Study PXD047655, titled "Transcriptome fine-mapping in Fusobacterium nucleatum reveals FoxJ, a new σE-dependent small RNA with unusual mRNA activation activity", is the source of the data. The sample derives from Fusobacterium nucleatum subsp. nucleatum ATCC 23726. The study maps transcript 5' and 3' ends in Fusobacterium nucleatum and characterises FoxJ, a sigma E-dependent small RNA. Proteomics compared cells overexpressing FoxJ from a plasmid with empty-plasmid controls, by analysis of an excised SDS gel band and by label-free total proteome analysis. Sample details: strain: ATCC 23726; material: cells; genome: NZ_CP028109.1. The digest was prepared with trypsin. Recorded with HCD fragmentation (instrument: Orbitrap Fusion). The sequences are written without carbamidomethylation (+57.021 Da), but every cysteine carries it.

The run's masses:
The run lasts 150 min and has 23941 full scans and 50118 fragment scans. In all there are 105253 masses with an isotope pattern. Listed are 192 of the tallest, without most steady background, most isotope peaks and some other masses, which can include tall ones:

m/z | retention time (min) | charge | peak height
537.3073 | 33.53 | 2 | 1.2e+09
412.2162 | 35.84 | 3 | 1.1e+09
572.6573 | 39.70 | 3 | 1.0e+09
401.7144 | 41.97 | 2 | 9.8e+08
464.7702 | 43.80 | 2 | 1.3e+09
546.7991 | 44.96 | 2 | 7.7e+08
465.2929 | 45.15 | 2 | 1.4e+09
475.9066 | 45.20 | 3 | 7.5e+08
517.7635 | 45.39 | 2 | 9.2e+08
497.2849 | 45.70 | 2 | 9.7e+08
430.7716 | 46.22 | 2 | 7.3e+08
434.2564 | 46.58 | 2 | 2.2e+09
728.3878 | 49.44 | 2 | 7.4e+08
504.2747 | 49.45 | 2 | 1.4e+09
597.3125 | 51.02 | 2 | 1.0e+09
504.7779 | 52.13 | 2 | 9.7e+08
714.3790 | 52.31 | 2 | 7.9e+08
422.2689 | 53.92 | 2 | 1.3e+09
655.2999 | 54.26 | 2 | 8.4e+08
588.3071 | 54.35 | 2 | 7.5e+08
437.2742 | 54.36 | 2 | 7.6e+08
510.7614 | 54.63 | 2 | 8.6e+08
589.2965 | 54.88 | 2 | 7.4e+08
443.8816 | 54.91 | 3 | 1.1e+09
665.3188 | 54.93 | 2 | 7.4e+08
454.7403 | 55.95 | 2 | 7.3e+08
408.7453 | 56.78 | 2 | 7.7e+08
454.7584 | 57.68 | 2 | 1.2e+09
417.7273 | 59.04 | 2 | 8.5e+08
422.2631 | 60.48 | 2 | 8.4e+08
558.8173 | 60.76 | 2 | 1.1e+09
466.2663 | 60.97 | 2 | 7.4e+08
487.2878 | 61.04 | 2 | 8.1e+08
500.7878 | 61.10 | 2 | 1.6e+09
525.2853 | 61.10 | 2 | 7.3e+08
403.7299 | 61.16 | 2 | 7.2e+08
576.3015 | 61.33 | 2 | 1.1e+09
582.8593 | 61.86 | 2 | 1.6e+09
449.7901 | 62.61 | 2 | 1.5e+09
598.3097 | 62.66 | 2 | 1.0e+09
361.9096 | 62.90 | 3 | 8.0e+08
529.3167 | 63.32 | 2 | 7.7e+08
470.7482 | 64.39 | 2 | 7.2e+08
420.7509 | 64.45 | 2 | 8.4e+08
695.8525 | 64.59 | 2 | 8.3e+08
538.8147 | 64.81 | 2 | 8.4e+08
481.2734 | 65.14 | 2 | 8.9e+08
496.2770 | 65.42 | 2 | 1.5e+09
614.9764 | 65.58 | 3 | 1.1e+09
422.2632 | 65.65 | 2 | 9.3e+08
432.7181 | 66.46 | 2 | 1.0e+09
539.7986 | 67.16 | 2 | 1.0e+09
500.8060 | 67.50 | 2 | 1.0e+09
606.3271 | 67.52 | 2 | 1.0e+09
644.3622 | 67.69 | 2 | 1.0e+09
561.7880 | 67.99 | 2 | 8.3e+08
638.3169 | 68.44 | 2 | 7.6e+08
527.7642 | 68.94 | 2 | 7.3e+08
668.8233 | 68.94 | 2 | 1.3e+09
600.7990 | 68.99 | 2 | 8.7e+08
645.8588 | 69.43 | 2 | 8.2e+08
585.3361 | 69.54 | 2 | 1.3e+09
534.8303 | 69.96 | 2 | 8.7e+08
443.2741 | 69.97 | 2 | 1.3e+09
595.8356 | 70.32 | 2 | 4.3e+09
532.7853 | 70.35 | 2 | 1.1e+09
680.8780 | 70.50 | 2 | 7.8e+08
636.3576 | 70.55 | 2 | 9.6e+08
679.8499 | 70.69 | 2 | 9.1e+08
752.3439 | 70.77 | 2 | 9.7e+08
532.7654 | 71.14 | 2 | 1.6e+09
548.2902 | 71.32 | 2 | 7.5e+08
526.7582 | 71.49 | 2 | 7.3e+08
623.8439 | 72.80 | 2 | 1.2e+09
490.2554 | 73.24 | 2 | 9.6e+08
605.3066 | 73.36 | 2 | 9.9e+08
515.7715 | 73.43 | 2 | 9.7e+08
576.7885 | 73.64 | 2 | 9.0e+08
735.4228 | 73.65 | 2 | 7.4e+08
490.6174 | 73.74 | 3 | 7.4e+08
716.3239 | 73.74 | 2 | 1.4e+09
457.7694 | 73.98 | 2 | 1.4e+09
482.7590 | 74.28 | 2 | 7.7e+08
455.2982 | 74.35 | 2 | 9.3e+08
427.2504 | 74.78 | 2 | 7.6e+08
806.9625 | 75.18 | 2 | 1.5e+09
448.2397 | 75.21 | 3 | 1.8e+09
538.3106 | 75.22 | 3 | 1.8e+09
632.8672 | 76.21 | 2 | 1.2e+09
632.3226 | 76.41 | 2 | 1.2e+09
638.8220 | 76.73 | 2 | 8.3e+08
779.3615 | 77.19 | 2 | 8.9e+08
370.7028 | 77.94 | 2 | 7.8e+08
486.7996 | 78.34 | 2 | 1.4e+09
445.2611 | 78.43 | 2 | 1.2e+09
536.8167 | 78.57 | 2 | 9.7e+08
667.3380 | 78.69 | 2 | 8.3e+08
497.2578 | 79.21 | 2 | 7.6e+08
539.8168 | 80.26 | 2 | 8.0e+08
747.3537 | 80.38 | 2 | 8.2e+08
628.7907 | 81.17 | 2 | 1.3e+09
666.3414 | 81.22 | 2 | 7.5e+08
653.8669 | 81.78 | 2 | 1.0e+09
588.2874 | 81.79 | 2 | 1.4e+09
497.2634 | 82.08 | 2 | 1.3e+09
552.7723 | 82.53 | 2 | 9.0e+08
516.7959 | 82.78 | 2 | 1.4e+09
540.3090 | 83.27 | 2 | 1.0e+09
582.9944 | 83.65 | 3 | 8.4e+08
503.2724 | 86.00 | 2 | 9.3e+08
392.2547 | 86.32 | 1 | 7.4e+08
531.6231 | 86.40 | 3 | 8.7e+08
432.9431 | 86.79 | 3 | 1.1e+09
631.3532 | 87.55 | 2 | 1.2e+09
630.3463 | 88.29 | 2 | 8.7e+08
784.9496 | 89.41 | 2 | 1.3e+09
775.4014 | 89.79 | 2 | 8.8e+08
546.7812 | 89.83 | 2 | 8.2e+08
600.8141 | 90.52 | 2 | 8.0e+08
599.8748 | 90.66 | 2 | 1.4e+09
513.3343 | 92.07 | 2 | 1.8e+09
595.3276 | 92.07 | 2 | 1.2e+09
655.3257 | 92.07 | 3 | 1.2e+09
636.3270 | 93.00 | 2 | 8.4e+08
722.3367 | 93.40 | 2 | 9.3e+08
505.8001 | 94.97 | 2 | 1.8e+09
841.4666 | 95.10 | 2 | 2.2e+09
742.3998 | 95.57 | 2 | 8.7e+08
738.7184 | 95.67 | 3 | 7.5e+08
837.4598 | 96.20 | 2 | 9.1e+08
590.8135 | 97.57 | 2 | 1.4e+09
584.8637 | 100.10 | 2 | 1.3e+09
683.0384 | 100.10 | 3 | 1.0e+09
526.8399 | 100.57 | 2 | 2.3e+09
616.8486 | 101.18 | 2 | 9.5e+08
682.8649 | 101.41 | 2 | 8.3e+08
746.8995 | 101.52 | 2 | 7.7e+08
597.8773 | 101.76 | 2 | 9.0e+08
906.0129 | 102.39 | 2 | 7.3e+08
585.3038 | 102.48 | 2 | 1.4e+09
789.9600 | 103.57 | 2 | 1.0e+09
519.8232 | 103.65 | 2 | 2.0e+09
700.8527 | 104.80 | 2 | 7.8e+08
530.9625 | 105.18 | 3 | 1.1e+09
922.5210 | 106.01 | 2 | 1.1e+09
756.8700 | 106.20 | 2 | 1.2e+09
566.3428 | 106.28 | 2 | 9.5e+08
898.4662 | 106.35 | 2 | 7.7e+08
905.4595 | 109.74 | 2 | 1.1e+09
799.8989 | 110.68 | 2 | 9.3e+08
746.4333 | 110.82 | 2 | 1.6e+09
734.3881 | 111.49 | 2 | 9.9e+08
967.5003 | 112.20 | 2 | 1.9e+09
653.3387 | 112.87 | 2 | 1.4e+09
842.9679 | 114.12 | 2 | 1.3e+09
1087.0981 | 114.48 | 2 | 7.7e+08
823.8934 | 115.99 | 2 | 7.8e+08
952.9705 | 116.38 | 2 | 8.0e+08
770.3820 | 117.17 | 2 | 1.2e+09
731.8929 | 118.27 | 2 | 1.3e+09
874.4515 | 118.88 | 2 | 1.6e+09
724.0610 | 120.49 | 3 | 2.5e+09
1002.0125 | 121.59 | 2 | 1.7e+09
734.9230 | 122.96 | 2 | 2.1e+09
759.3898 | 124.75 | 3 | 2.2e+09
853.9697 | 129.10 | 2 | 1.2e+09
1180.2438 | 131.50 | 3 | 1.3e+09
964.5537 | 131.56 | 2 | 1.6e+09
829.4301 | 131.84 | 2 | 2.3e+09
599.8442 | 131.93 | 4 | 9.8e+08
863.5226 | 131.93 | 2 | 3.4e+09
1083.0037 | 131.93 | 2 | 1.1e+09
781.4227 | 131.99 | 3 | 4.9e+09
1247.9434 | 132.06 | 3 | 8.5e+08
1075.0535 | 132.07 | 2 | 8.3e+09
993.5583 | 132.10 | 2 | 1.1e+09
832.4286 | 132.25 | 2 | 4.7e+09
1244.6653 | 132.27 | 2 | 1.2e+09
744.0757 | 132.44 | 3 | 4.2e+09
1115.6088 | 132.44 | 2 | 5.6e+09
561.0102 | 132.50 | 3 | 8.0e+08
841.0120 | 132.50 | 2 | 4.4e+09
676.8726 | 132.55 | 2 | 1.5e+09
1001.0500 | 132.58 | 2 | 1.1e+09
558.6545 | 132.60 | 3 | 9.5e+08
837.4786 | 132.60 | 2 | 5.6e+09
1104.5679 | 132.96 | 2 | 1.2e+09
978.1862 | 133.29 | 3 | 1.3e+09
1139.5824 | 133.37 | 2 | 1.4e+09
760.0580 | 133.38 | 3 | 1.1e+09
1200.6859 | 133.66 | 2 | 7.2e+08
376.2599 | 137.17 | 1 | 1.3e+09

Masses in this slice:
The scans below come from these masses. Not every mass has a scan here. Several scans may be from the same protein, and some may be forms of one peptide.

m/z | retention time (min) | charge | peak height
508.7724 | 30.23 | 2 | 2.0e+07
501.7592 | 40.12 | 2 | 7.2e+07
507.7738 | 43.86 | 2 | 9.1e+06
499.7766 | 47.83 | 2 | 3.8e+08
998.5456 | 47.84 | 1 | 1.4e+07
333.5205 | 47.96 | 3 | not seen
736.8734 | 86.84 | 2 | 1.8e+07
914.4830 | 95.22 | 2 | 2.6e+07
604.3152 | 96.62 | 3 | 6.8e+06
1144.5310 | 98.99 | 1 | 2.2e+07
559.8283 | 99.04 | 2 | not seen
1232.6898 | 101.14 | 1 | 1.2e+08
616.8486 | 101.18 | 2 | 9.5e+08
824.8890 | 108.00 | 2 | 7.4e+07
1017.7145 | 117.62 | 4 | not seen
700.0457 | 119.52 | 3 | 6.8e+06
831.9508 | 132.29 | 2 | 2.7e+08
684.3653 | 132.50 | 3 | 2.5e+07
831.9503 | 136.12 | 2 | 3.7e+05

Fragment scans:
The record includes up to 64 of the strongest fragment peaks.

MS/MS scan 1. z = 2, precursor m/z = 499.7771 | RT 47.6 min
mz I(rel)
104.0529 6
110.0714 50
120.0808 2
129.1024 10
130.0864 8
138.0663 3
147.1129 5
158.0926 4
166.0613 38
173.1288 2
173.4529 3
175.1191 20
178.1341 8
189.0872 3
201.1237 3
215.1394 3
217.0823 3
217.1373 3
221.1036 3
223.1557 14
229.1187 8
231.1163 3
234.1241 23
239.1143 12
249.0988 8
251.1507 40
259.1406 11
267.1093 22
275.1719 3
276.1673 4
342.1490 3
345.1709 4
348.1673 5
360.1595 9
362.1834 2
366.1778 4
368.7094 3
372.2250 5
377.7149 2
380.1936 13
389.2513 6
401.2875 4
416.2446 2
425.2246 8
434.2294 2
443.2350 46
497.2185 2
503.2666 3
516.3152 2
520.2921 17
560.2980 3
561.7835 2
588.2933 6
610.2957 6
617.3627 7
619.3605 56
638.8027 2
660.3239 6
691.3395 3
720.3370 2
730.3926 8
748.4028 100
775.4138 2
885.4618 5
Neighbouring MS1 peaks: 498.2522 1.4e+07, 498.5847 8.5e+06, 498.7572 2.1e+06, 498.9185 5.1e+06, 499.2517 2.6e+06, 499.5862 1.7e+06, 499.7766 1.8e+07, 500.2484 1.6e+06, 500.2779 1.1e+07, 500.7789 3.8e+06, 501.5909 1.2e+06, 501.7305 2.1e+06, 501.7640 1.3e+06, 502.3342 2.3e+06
Fragment matches:
* 175.1191 = y1 +R
* 276.1673 = y2 +T
* 389.2513 = y3 +I
* 520.2921 = y4 +M
* 619.3605 = y5 +V
* 748.4028 = y6 +E
* 885.4618 = y7 +H
* 443.2350 = y7 2+
* 251.1507 = b2 +IH
* 380.1936 = b3 +E
* 158.0926 = y1-NH3
* 259.1406 = y2-NH3
* 372.2250 = y3-NH3
* 503.2666 = y4-NH3
* 730.3926 = y6-H2O
* 434.2294 = y7-H2O 2+
* 362.1834 = b3-H2O
* 223.1557 = a2
* 201.1237 = EV-CO internal
* 215.1394 = IT internal
* 229.1187 = EV internal
* 231.1163 = VM internal
* 239.1143 = HE-CO internal
* 249.0988 = HE-H2O internal
* 267.1093 = HE internal
* 342.1490 = EVM-H2O internal
* 348.1673 = HEV-H2O internal
* 360.1595 = EVM internal
* 366.1778 = HEV internal
* 497.2185 = HEVM internal
* 104.0529 = immonium M
* 110.0714 = immonium H
Rank 1: IHEVMITR
Confidence in the match: 99%
From: UDP-N-acetylglucosamine 4,6-dehydratase (pseB, D5RFG3)

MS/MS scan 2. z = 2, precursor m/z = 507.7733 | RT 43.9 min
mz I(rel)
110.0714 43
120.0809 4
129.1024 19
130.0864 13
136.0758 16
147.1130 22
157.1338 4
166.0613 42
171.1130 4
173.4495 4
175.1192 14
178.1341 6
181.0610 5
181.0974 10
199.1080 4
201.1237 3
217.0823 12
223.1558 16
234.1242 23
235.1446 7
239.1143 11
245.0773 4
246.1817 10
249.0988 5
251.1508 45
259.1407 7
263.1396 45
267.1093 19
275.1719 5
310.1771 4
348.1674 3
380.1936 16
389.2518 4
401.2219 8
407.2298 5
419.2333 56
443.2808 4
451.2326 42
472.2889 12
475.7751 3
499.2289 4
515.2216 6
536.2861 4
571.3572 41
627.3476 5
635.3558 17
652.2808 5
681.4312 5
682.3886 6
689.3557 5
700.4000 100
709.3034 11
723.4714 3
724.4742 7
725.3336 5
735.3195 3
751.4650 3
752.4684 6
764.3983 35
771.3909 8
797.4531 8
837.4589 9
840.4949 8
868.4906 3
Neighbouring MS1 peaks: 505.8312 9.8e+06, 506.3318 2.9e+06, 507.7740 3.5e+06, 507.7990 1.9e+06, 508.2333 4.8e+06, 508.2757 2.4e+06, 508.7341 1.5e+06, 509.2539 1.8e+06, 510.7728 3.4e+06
Relative to scan 1, the neutral mass is about 15.99 Da heavier. The peaks in common include that scan's b2, b3, y1 and y3. Moved by the same mass, divided by the ion's charge: that scan's y4 to 536.2861, y5 to 635.3558, y6 to 764.3983, y7 2+ to 451.2326.
Fragment matches:
* 175.1192 = y1 +R
* 389.2518 = y3 +IT
* 536.2861 = y4 +M(+15.99)
* 635.3558 = y5 +V
* 764.3983 = y6 +E
* 451.2326 = y7 2+ +H
* 251.1508 = b2 +IH
* 380.1936 = b3 +E
* 259.1407 = y2-NH3
* 472.2889 = y4-CH4SO
* 571.3572 = y5-CH4SO
* 700.4000 = y6-CH4SO
* 837.4589 = y7-CH4SO
* 419.2333 = y7-CH4SO 2+
* 223.1558 = a2
* 475.7751 = p-CH4SO 2+
* 110.0714 = immonium H
Rank 1: IHEVM(+15.99)ITR
Confidence in the match: 99%
From: UDP-N-acetylglucosamine 4,6-dehydratase (pseB, D5RFG3)
Likely also present: EVREIIGAK, charge 2, m/z 507.80; its peaks: y1 147.1130, y3 275.1719, b5 627.3476, b7 797.4531, b8 868.4906

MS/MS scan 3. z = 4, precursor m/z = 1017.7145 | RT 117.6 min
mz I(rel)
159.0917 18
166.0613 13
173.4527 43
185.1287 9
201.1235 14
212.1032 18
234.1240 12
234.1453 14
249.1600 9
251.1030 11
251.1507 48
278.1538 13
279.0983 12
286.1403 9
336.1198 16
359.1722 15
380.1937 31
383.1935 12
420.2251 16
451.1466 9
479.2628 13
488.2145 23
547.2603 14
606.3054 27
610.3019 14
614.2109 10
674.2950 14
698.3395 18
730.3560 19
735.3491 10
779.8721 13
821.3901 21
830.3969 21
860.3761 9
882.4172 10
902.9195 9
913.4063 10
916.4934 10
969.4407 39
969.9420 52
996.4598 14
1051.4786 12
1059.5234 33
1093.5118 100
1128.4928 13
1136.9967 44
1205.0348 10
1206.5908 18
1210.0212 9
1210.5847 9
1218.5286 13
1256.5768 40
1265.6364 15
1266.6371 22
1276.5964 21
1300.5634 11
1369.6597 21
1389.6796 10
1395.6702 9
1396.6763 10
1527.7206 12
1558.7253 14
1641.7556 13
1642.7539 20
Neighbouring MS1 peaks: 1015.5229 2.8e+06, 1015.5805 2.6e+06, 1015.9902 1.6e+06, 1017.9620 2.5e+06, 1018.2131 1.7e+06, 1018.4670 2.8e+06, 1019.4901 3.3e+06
Fragment matches:
* 234.1453 = y2 +SK
* 420.2251 = y3 +W
* 606.3054 = y4 +W
* 735.3491 = y5 +E
* 882.4172 = y6 +F
* 996.4598 = y7 +N
* 1093.5118 = y8 +P
* 547.2603 = y8 2+
* 1256.5768 = y9 +Y
* 1369.6597 = y10 +I
* 251.1507 = b2 +IH
* 380.1937 = b3 +E
* 479.2628 = b4 +V
* 610.3019 = b5 +M
* 1210.5847 = b10
* 1395.6702 = b12 +AN
* 698.3395 = b12 2+
* 1558.7253 = b13 +Y
* 779.8721 = b13 2+
* 830.3969 = b14 2+ +T
* 969.4407 = b16 2+ +YD
* 1136.9967 = b19 2+ +YGD
* 1218.5286 = b20 2+ +Y
* 359.1722 = y5-H2O 2+
* 1642.7539 = b14-NH3
* 821.3901 = b14-H2O 2+
* 902.9195 = b15-H2O 2+
* 1128.4928 = b19-NH3 2+
* 1210.0212 = b20-NH3 2+
* 212.1032 = PN internal
* 251.1030 = YD-CO internal
* 279.0983 = YD internal
* 336.1198 = DYG internal
* 451.1466 = DYGD internal
* 488.2145 = TRDD internal
* 674.2950 = PNFEW internal
* 860.3761 = PNFEWW internal
* 159.0917 = immonium W
* 969.9420 = b16 2+ M+1
* 1396.6763 = b12 M+1
Rank 1: IHEVMITRDDANYTYDYGDYYVIYPNFEWWSK with an M+1 precursor
Confidence in the match: 99%
From: UDP-N-acetylglucosamine 4,6-dehydratase (pseB, D5RFG3)

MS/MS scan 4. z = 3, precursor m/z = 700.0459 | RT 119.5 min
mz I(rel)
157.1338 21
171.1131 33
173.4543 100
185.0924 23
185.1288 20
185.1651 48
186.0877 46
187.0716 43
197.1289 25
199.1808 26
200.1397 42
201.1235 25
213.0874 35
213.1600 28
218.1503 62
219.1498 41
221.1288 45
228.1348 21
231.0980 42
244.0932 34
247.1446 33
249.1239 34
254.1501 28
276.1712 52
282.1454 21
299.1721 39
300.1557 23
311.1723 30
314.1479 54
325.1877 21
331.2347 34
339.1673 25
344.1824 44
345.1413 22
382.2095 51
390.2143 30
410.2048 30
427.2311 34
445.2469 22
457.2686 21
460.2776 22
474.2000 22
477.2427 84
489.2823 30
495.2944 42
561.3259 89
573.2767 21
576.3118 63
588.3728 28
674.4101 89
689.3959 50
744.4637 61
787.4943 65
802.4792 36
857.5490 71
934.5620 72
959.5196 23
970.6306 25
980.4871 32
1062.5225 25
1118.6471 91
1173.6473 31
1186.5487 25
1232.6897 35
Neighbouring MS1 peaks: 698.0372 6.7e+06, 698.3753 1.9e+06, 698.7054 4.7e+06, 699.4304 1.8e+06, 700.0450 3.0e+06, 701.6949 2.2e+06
Fragment matches:
* 218.1503 = y2 +AK
* 331.2347 = y3 +L
* 460.2776 = y4 +E
* 561.3259 = y5 +T
* 674.4101 = y6 +I
* 787.4943 = y7 +L
* 934.5620 = y8 +F
* 1118.6471 = y10 +PS
* 1232.6897 = y11 +N
* 244.0932 = b3 +GGE
* 345.1413 = b4 +T
* 980.4871 = b9
* 200.1397 = y2-H2O
* 201.1235 = y2-NH3
* 474.2000 = b5-H2O
* 344.1824 = ITE internal
* 390.2143 = FKN internal
* 427.2311 = KNPS internal
* 445.2469 = PSFL internal
* 457.2686 = LITE internal
* 489.2823 = VFKN internal
Rank 1: GGETFVFKNPSFLITELAK
Confidence in the match: 99%
From: UDP-N-acetylglucosamine 4,6-dehydratase (pseB, D5RFG3)
Likely also present: DASLEANQIDEILLVGGSTR, charge 3, m/z 701.03; its peaks: b2 187.0716, y5 477.2427, y6 576.3118, y7 689.3959, y8 802.4792

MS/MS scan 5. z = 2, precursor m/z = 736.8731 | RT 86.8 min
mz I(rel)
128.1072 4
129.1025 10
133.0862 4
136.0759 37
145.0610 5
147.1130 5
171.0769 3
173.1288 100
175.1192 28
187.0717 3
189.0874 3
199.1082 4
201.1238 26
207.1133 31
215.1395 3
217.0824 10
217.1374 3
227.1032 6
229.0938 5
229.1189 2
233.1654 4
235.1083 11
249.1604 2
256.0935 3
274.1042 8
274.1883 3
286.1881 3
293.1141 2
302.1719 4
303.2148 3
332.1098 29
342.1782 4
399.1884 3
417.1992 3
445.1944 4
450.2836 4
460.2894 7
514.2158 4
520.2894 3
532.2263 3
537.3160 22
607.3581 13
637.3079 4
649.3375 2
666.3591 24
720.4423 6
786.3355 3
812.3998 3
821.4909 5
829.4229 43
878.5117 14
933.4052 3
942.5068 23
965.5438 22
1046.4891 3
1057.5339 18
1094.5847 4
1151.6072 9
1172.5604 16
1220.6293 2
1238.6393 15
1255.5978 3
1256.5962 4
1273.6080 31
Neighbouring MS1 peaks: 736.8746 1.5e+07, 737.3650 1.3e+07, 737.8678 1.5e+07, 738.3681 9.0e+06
Fragment matches:
* 175.1192 = y1 +R
* 274.1883 = y2 +V
* 460.2894 = y4 +SV
* 607.3581 = y5 +F
* 720.4423 = y6 +I
* 821.4909 = y7 +T
* 878.5117 = y8 +G
* 965.5438 = y9 +S
* 1094.5847 = y10 +E
* 1151.6072 = y11 +G
* 1238.6393 = y12 +S
* 235.1083 = b2 +AY
* 1220.6293 = y12-H2O
* 207.1133 = a2
* 256.0935 = SGE-H2O internal
* 274.1042 = SGE internal
* 136.0759 = immonium Y
Rank 1: AYSGESGTIFSVVR
Confidence in the match: 99%
From: UDP-N-acetylglucosamine 4,6-dehydratase (pseB, D5RFG3)

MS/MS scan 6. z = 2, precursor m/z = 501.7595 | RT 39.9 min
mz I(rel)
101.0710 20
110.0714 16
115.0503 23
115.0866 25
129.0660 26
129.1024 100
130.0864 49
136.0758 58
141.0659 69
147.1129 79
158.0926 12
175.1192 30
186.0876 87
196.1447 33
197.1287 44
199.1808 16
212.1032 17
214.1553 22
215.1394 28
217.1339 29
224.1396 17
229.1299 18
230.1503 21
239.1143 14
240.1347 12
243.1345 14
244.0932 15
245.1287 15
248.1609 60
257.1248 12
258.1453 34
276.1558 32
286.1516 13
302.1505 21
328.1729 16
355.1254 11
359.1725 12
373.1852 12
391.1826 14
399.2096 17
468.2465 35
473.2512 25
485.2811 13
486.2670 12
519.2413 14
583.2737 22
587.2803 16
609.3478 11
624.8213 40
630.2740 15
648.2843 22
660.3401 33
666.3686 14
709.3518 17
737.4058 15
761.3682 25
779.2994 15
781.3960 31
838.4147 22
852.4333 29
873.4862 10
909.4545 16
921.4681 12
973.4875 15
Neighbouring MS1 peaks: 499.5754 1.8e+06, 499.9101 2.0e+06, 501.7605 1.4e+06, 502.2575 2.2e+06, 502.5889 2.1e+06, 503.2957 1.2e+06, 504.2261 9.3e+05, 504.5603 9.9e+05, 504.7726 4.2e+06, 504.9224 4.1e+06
Fragment matches:
* 147.1129 = y1 +K
* 276.1558 = y2 +E
* 391.1826 = y3 +D
* 519.2413 = y4 +Q
* 648.2843 = y5 +E
* 761.3682 = y6 +L
* 129.1024 = y1-H2O
* 130.0864 = y1-NH3
* 258.1453 = y2-H2O
* 630.2740 = y5-H2O
* 224.1396 = b2-H2O
* 709.3518 = b6-H2O
* 101.0710 = a1
* 214.1553 = a2
Rank 1: QLLEQDEK
Confidence in the match: 99%
From: UDP-N-acetylglucosamine 4,6-dehydratase (pseB, D5RFG3)

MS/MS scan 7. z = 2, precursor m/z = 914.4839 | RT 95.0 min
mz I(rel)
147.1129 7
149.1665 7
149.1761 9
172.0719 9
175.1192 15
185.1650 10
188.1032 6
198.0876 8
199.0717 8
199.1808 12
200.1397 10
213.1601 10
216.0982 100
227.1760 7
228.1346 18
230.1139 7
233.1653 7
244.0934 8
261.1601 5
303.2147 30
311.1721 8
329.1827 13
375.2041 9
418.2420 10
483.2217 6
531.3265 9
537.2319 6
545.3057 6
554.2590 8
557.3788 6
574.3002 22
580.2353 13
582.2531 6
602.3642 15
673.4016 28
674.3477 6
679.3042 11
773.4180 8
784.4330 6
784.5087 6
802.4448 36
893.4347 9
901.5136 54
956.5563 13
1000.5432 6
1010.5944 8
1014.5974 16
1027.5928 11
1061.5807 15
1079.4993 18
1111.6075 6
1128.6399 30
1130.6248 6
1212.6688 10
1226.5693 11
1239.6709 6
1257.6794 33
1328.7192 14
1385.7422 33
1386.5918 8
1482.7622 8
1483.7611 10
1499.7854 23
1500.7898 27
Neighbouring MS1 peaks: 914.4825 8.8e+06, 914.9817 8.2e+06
Fragment matches:
* 147.1129 = y1 +K
* 303.2147 = y2 +R
* 418.2420 = y3 +D
* 531.3265 = y4 +I
* 602.3642 = y5 +A
* 673.4016 = y6 +A
* 802.4448 = y7 +E
* 901.5136 = y8 +V
* 1014.5974 = y9 +I
* 1128.6399 = y10 +N
* 1257.6794 = y11 +E
* 1328.7192 = y12 +A
* 1385.7422 = y13 +G
* 1499.7854 = y14 +N
* 216.0982 = b2 +TN
* 329.1827 = b3 +I
* 784.4330 = y7-H2O
* 1111.6075 = y10-NH3
* 1239.6709 = y11-H2O
* 1482.7622 = y14-NH3
* 198.0876 = b2-H2O
* 199.0717 = b2-NH3
* 311.1721 = b3-H2O
* 483.2217 = b5-NH3
* 554.2590 = b6-NH3
* 188.1032 = a2
* 172.0719 = NG internal
* 185.1650 = IV-CO internal
* 200.1397 = NI-CO internal
* 213.1601 = IV internal
* 228.1346 = NI internal
* 244.0934 = EN internal
* 1483.7611 = y14-NH3 M+1
* 1500.7898 = y14 M+1
Rank 1: TNINGAENIVEAAIDRK
Confidence in the match: 99%
From: UDP-N-acetylglucosamine 4,6-dehydratase (pseB, D5RFG3)

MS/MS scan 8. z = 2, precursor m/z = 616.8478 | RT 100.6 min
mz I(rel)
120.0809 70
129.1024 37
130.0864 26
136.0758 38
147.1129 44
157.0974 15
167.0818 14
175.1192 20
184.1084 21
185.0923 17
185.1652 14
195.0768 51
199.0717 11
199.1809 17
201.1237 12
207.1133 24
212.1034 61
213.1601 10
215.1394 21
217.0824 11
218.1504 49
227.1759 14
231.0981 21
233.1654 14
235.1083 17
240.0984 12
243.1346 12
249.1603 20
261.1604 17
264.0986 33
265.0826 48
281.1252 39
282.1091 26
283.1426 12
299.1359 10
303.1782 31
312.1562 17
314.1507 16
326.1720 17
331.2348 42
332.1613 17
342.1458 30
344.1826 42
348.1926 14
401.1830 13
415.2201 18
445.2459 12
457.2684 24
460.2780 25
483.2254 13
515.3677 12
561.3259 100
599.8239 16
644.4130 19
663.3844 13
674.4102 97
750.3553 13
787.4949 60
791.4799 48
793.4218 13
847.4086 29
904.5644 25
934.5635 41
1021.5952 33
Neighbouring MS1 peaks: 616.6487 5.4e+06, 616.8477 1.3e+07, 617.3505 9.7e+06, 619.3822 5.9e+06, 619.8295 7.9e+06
Against scan 4, the neutral mass is about 865.43 Da lighter. The peaks in common include scan 4's y2, y3, y4, y5, y6, y7 and y8.
Fragment matches:
* 147.1129 = y1 +K
* 218.1504 = y2 +A
* 331.2348 = y3 +L
* 460.2780 = y4 +E
* 561.3259 = y5 +T
* 674.4102 = y6 +I
* 787.4949 = y7 +L
* 934.5635 = y8 +F
* 1021.5952 = y9 +S
* 212.1034 = b2 +NP
* 299.1359 = b3 +S
* 129.1024 = y1-H2O
* 130.0864 = y1-NH3
* 201.1237 = y2-NH3
* 195.0768 = b2-NH3
* 281.1252 = b3-H2O
* 282.1091 = b3-NH3
* 184.1084 = a2
* 157.0974 = PS-CO internal
* 167.0818 = PS-H2O internal
* 185.0923 = PS internal
* 199.1809 = LI-CO internal
* 207.1133 = SF-CO internal
* 215.1394 = IT internal
* 227.1759 = LI internal
* 231.0981 = TE internal
* 233.1654 = FL-CO internal
* 235.1083 = SF internal
* 243.1346 = EL internal
* 261.1604 = FL internal
* 314.1507 = PSF-H2O internal
* 326.1720 = ITE-H2O internal
* 332.1613 = PSF internal
* 344.1826 = ITE internal
* 348.1926 = SFL internal
* 415.2201 = TELA internal
* 445.2459 = PSFL internal
* 457.2684 = LITE internal
* 120.0809 = immonium F
Rank 1: NPSFLITELAK
Confidence in the match: 99%
From: UDP-N-acetylglucosamine 4,6-dehydratase (pseB, D5RFG3)

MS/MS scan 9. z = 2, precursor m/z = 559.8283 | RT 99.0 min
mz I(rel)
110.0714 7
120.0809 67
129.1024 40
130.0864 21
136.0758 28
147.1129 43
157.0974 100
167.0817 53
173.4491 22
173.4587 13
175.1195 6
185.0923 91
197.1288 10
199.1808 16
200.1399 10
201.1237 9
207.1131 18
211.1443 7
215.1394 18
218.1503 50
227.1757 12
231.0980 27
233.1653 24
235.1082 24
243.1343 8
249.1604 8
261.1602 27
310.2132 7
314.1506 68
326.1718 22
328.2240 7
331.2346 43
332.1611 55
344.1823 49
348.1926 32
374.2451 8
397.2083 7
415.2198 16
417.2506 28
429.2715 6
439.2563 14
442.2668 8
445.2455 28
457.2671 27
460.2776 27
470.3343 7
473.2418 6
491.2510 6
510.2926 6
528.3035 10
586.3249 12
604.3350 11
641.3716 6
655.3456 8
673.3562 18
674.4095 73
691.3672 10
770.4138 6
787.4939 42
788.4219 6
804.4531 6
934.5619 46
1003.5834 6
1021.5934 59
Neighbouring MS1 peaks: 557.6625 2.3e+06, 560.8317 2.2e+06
Relative to scan 8, the neutral mass is about 114.04 Da lighter. Recurring here: scan 8's y1, y2, y3, y4, y6, y7, y8 and y9. Moved by the same mass: that scan's b3 to 185.0923 (b2 here).
Fragment matches:
* 147.1129 = y1 +K
* 218.1503 = y2 +A
* 331.2346 = y3 +L
* 460.2776 = y4 +E
* 674.4095 = y6 +IT
* 787.4939 = y7 +L
* 934.5619 = y8 +F
* 1021.5934 = y9 +S
* 185.0923 = b2 +PS
* 332.1611 = b3 +F
* 445.2455 = b4 +L
* 788.4219 = b7 +ITE
* 129.1024 = y1-H2O
* 130.0864 = y1-NH3
* 200.1399 = y2-H2O
* 201.1237 = y2-NH3
* 442.2668 = y4-H2O
* 1003.5834 = y9-H2O
* 167.0817 = b2-H2O
* 314.1506 = b3-H2O
* 641.3716 = b6-H2O
* 770.4138 = b7-H2O
* 157.0974 = a2
* 417.2506 = a4
* 197.1288 = IT-H2O internal
* 199.1808 = LI-CO internal
* 207.1131 = SF-CO internal
* 215.1394 = IT internal
* 227.1757 = LI internal
* 231.0980 = TE internal
* 233.1653 = FL-CO internal
* 235.1082 = SF internal
* 243.1343 = EL internal
* 261.1602 = FL internal
* 310.2132 = LIT-H2O internal
* 326.1718 = ITE-H2O internal
* 328.2240 = LIT internal
* 344.1823 = ITE internal
* 348.1926 = SFL internal
* 374.2451 = FLI internal
* 415.2198 = TELA internal
* 457.2671 = LITE internal
* 120.0809 = immonium F
Rank 1: PSFLITELAK
Confidence in the match: 99%
From: UDP-N-acetylglucosamine 4,6-dehydratase (pseB, D5RFG3)

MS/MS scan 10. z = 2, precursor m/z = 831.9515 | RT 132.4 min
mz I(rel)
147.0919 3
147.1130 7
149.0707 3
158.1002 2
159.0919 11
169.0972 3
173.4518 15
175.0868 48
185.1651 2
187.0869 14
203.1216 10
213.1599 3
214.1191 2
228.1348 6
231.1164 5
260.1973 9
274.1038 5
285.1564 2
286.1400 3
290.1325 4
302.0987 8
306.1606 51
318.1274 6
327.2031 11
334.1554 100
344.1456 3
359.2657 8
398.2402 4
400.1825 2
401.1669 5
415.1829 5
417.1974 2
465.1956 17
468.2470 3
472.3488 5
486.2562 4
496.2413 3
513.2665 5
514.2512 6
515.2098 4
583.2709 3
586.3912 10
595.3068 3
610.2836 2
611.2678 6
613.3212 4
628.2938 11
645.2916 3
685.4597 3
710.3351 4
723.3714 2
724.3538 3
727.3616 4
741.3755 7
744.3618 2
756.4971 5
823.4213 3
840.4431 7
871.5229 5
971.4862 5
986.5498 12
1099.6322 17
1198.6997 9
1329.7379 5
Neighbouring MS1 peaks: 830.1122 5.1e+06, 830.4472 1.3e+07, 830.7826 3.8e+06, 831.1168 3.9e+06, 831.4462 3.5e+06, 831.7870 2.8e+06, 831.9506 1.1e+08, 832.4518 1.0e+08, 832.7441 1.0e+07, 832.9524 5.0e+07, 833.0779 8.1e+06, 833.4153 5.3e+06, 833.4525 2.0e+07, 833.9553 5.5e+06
Fragment matches:
* 147.1130 = y1 +K
* 260.1973 = y2 +L
* 359.2657 = y3 +V
* 472.3488 = y4 +L
* 586.3912 = y5 +N
* 685.4597 = y6 +V
* 756.4971 = y7 +A
* 871.5229 = y8 +D
* 986.5498 = y9 +D
* 1099.6322 = y10 +L
* 1198.6997 = y11 +V
* 1329.7379 = y12 +M
* 334.1554 = b2 +FW
* 465.1956 = b3 +M
* 306.1606 = a2
* 185.1651 = VL-CO internal
* 203.1216 = MV-CO internal
* 213.1599 = VL internal
* 214.1191 = VN internal
* 228.1348 = NL internal
* 231.1164 = MV internal
* 285.1564 = AVN internal
* 286.1400 = DAV internal
* 290.1325 = WM-CO internal
* 302.0987 = DDA internal
* 318.1274 = WM internal
* 327.2031 = VNL internal
* 344.1456 = LDD internal
* 398.2402 = AVNL internal
* 400.1825 = DAVN internal
* 401.1669 = DDAV internal
* 415.1829 = LDDA internal
* 417.1974 = WMV internal
* 159.0919 = immonium W
Rank 1: FWMVLDDAVNLVLK
Confidence in the match: 99%
From: UDP-N-acetylglucosamine 4,6-dehydratase (pseB, D5RFG3)

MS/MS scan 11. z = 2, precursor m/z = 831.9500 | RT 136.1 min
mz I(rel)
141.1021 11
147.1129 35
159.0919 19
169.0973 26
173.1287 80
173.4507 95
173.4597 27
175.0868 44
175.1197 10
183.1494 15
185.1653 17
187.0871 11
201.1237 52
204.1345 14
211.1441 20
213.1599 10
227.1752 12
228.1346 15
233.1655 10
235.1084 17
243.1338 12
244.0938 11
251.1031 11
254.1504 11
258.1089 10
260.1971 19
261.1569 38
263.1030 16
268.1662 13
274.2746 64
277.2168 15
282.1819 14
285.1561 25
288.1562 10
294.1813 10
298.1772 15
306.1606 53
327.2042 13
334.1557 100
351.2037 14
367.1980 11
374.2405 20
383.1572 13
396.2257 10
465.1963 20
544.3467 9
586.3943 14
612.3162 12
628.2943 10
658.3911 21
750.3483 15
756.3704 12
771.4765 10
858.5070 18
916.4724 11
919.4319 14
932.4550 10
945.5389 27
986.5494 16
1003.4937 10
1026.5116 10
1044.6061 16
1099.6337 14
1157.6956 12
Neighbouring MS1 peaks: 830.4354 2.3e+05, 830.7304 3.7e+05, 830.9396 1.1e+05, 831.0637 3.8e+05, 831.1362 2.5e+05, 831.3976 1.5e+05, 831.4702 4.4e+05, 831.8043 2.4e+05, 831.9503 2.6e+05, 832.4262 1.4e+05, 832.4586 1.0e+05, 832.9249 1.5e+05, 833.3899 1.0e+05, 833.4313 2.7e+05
The same precursor as scan 10, but 4 min later. Recurring here: that scan's b2, b3, y1, y2, y5, y9 and y10.
Fragment matches:
* 147.1129 = y1 +K
* 260.1971 = y2 +L
* 586.3943 = y5 +NLV
* 986.5494 = y9
* 1099.6337 = y10 +L
* 334.1557 = b2 +FW
* 465.1963 = b3 +M
* 306.1606 = a2
* 285.1561 = AVN internal
* 327.2042 = VNL internal
* 159.0919 = immonium W
Rank 1: FWMVLDDAVNLVLK
Confidence in the match: 99%
From: UDP-N-acetylglucosamine 4,6-dehydratase (pseB, D5RFG3)
Likely also present: SISPLSMYALASILVSSLNGLINK, charge 3, m/z 831.13; its peaks: b2 201.1237, y2 261.1569, b3 288.1562, y3 374.2405, y5 544.3467, y6 658.3911, y7 771.4765, y8 858.5070, y9 945.5389, y10 1044.6061, y11 1157.6956

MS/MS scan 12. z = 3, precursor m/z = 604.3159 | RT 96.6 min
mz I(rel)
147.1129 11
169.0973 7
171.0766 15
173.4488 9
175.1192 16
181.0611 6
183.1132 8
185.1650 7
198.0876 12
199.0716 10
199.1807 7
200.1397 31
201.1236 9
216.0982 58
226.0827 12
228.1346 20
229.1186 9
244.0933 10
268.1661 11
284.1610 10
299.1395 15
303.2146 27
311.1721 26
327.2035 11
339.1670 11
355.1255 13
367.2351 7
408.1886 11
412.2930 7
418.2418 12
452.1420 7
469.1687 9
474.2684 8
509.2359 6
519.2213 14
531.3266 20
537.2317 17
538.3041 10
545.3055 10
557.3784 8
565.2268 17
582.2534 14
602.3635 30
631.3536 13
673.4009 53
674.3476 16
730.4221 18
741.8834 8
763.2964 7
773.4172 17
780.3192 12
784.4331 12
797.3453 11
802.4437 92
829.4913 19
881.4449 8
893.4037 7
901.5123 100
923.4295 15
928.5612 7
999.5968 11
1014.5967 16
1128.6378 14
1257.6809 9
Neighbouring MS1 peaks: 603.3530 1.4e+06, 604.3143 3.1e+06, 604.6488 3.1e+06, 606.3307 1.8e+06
Compared with scan 7, this peptide measures about 17.03 Da lighter. Recurring here: that scan's y4, y5, y6, y7, y8, y9, y10 and y11.
Fragment matches:
* 147.1129 = y1 +K
* 303.2146 = y2 +R
* 418.2418 = y3 +D
* 531.3266 = y4 +I
* 602.3635 = y5 +A
* 673.4009 = y6 +A
* 802.4437 = y7 +E
* 901.5123 = y8 +V
* 1014.5967 = y9 +I
* 1128.6378 = y10 +N
* 1257.6809 = y11 +E
* 741.8834 = y14 2+ +N(-17.03)GA
* 216.0982 = b2 +TN
* 797.3453 = b8
* 784.4331 = y7-H2O
* 198.0876 = b2-H2O
* 199.0716 = b2-NH3
* 311.1721 = b3-H2O
* 408.1886 = b4-H2O
* 537.2317 = b6-NH3
* 780.3192 = b8-NH3
* 893.4037 = b9-NH3
* 200.1397 = NI-CO internal
* 201.1236 = VE-CO internal
* 226.0827 = N(-17.03)GA internal
* 228.1346 = NI internal
* 229.1186 = VE internal
* 244.0933 = EN internal
* 327.2035 = NIV internal
* 339.1670 = IN(-17.03)GA internal
* 355.1255 = N(-17.03)GAE internal
Rank 1: TNIN(-17.03)GAENIVEAAIDRK
Confidence in the match: 75%
From: UDP-N-acetylglucosamine 4,6-dehydratase (pseB, D5RFG3), if the peptide is right

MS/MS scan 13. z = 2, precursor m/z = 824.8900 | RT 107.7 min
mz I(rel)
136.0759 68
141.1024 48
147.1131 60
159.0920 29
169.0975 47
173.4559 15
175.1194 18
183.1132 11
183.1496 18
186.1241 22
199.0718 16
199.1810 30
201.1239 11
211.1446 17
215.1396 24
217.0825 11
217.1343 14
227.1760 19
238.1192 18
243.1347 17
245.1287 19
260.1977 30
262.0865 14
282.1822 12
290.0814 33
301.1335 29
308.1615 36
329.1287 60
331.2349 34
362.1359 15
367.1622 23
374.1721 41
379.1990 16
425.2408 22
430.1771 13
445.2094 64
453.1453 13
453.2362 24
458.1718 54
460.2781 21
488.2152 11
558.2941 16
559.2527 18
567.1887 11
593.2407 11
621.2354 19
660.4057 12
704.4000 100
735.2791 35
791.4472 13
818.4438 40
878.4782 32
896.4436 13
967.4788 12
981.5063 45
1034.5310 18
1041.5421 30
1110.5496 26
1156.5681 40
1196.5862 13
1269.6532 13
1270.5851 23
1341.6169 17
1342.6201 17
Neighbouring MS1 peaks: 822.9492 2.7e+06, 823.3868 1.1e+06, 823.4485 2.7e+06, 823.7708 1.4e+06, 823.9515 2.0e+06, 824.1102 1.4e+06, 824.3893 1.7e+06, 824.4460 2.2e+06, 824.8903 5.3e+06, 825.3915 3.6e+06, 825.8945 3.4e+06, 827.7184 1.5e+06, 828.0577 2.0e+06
Fragment matches:
* 147.1131 = y1 +K
* 260.1977 = y2 +I
* 331.2349 = y3 +A
* 460.2781 = y4 +E
* 704.4000 = y6 +PF
* 818.4438 = y7 +N
* 981.5063 = y8 +Y
* 1110.5496 = y9 +E
* 1270.5851 = y10 +C
* 1341.6169 = y11 +A
* 308.1615 = b3 +(-17.03)-QVP
* 379.1990 = b4 +A
* 183.1132 = a2
* 329.1287 = PAC internal
* 374.1721 = PFE internal
* 445.2094 = PFEA internal
* 453.1453 = CEY internal
* 458.1718 = PACE internal
* 488.2152 = NPFE internal
* 558.2941 = PFEAI internal
* 567.1887 = CEYN internal
* 621.2354 = PACEY internal
* 735.2791 = PACEYN internal
* 136.0759 = immonium Y
* 1342.6201 = y11 M+1
Rank 1: (-17.03)-QVPACEYNPFEAIK
Confidence in the match: 99%
From: UDP-N-acetylglucosamine 4,6-dehydratase (pseB, D5RFG3)

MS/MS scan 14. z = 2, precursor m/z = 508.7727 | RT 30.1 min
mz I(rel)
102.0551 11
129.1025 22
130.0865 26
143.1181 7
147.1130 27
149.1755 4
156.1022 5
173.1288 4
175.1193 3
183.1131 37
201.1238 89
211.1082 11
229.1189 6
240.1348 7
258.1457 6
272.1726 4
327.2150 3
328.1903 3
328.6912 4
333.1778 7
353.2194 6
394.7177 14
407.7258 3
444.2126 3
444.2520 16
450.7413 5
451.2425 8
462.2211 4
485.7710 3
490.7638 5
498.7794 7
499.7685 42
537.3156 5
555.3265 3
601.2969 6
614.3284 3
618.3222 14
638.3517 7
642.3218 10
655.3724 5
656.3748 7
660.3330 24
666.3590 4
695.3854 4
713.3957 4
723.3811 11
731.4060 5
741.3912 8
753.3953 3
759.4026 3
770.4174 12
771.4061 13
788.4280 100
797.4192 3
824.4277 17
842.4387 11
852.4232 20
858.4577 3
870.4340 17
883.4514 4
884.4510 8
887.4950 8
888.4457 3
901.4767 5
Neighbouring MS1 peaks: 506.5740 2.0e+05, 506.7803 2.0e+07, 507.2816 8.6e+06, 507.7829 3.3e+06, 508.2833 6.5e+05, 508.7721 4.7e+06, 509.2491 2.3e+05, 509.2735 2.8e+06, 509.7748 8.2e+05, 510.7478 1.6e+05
Fragment matches:
* 147.1130 = y1 +K
* 333.1778 = y3 +GE
* 462.2211 = y4 +E
* 618.3222 = y5 +R
* 731.4060 = y6 +I
* 788.4280 = y7 +G
* 394.7177 = y7 2+
* 887.4950 = y8 +V
* 444.2520 = y8 2+
* 229.1189 = b2 +EV
* 555.3265 = b5 +GIR
* 741.3912 = b7 +EG
* 870.4340 = b8 +E
* 129.1025 = y1-H2O
* 130.0865 = y1-NH3
* 444.2126 = y4-H2O
* 601.2969 = y5-NH3
* 713.3957 = y6-H2O
* 770.4174 = y7-H2O
* 771.4061 = y7-NH3
* 211.1082 = b2-H2O
* 537.3156 = b5-H2O
* 666.3590 = b6-H2O
* 723.3811 = b7-H2O
* 852.4232 = b8-H2O
* 102.0551 = a1
* 201.1238 = a2
* 258.1457 = a3
* 842.4387 = a8
* 499.7685 = p-H2O 2+
* 327.2150 = GIR internal
Rank 1: EVGIREGEK
Confidence in the match: 99%
From: UDP-N-acetylglucosamine 4,6-dehydratase (pseB, D5RFG3)

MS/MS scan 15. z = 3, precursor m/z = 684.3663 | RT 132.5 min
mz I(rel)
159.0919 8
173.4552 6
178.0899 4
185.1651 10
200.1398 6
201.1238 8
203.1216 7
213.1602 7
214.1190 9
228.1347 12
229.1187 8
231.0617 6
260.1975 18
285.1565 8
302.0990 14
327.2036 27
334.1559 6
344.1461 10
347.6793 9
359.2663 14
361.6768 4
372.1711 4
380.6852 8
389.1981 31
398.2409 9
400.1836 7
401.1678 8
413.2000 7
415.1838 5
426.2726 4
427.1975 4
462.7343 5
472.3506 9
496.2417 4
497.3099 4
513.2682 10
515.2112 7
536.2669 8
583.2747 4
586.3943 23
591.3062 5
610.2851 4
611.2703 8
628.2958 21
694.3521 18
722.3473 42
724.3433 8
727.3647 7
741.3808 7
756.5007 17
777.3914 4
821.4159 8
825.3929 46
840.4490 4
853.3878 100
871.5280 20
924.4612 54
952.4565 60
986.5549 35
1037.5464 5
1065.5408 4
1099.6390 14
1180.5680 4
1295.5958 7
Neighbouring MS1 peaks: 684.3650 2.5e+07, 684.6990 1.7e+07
Compared with scan 10, the neutral mass is about 388.19 Da heavier. Recurring here: that scan's y2, y3, y4, y5, y7, y8, y9 and y10. Moved by the same mass: that scan's b2 to 722.3473 (b5 here), b3 to 853.3878 (b6 here).
Fragment matches:
* 260.1975 = y2 +LK
* 359.2663 = y3 +V
* 472.3506 = y4 +L
* 586.3943 = y5 +N
* 756.5007 = y7 +AV
* 871.5280 = y8 +D
* 986.5549 = y9 +D
* 1099.6390 = y10 +L
* 389.1981 = b3 +MTR
* 536.2669 = b4 +F
* 722.3473 = b5 +W
* 361.6768 = b5 2+
* 853.3878 = b6 +M
* 427.1975 = b6 2+
* 952.4565 = b7 +V
* 1065.5408 = b8 +L
* 1180.5680 = b9 +D
* 1295.5958 = b10 +D
* 372.1711 = b3-NH3
* 724.3433 = b12-H2O 2+
* 694.3521 = a5
* 825.3929 = a6
* 924.4612 = a7
* 1037.5464 = a8
* 185.1651 = VL-CO internal
* 200.1398 = NL-CO internal
* 201.1238 = LD-CO internal
* 213.1602 = VL internal
* 214.1190 = VN internal
* 228.1347 = NL internal
* 229.1187 = LD internal
* 231.0617 = DD internal
* 285.1565 = AVN internal
* 302.0990 = DDA internal
* 327.2036 = VNL internal
* 334.1559 = FW internal
* 344.1461 = LDD internal
* 398.2409 = AVNL internal
* 400.1836 = DAVN internal
* 401.1678 = DDAV internal
* 415.1838 = LDDA internal
* 426.2726 = VNLV internal
* 591.3062 = TRFW internal
* 159.0919 = immonium W
Rank 1: MTRFWMVLDDAVNLVLK
Confidence in the match: 99%
From: UDP-N-acetylglucosamine 4,6-dehydratase (pseB, D5RFG3)

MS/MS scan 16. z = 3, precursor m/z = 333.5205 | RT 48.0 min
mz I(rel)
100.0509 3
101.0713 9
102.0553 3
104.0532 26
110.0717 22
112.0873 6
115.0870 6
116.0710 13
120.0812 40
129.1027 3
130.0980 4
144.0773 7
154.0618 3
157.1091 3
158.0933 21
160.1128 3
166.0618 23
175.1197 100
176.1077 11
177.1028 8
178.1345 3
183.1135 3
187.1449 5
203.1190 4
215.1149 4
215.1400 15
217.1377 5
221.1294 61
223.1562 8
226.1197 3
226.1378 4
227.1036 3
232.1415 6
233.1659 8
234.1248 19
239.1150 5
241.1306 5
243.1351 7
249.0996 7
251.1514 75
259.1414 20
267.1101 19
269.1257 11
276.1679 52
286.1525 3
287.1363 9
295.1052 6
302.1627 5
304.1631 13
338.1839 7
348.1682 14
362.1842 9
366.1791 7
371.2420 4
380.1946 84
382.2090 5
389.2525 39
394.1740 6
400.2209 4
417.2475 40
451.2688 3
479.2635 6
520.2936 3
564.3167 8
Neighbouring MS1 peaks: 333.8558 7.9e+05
Same neutral mass as scan 1, in a different charge state and at about the same time. Recurring here: scan 1's b2, b3, y1, y2, y3 and y4.
Fragment matches:
* 175.1197 = y1 +R
* 276.1679 = y2 +T
* 389.2525 = y3 +I
* 520.2936 = y4 +M
* 251.1514 = b2 +IH
* 380.1946 = b3 +E
* 479.2635 = b4 +V
* 157.1091 = y1-H2O
* 158.0933 = y1-NH3
* 259.1414 = y2-NH3
* 371.2420 = y3-H2O
* 362.1842 = b3-H2O
* 223.1562 = a2
* 451.2688 = a4
* 187.1449 = IT-CO internal
* 215.1400 = IT internal
* 239.1150 = HE-CO internal
* 249.0996 = HE-H2O internal
* 267.1101 = HE internal
* 348.1682 = HEV-H2O internal
* 366.1791 = HEV internal
* 102.0553 = immonium E
* 104.0532 = immonium M
* 110.0717 = immonium H
* 112.0873 = immonium R-NH3
Rank 1: IHEVMITR
Confidence in the match: 99%
From: UDP-N-acetylglucosamine 4,6-dehydratase (pseB, D5RFG3)

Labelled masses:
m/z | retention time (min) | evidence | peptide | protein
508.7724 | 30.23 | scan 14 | EVGIREGEK | pseB
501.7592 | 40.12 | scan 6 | QLLEQDEK | pseB
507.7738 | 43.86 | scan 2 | IHEVM(+15.99)ITR | pseB
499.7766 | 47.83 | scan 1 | IHEVMITR | pseB
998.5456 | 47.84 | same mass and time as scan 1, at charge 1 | IHEVMITR | pseB
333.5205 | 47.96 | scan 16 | IHEVMITR | pseB
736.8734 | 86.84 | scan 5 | AYSGESGTIFSVVR | pseB
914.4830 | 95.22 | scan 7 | TNINGAENIVEAAIDRK | pseB
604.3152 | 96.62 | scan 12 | TNIN(-17.03)GAENIVEAAIDRK (uncertain) | pseB, if the peptide is right
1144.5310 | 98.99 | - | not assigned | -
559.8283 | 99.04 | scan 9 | PSFLITELAK | pseB
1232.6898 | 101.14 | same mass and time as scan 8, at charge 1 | NPSFLITELAK | pseB
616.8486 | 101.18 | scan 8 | NPSFLITELAK | pseB
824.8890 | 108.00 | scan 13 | (-17.03)-QVPACEYNPFEAIK | pseB
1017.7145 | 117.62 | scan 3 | IHEVMITRDDANYTYDYGDYYVIYPNFEWWSK with an M+1 precursor | pseB
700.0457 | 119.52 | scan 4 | GGETFVFKNPSFLITELAK | pseB
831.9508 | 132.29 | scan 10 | FWMVLDDAVNLVLK | pseB
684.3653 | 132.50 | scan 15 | MTRFWMVLDDAVNLVLK | pseB
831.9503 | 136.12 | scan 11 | FWMVLDDAVNLVLK | pseB

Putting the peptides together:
- Scans 1, 2, 3, 4, 5, 6, 7, 8, 9, 10, 11, 13, 14, 15 and 16: 12 peptides of UDP-N-acetylglucosamine 4,6-dehydratase (pseB, D5RFG3). These scans cover residues 93-123, 158-171, 188-195, 204-220, 227-245 and 255-295 of its 336 residues. Scan 12 may belong here too.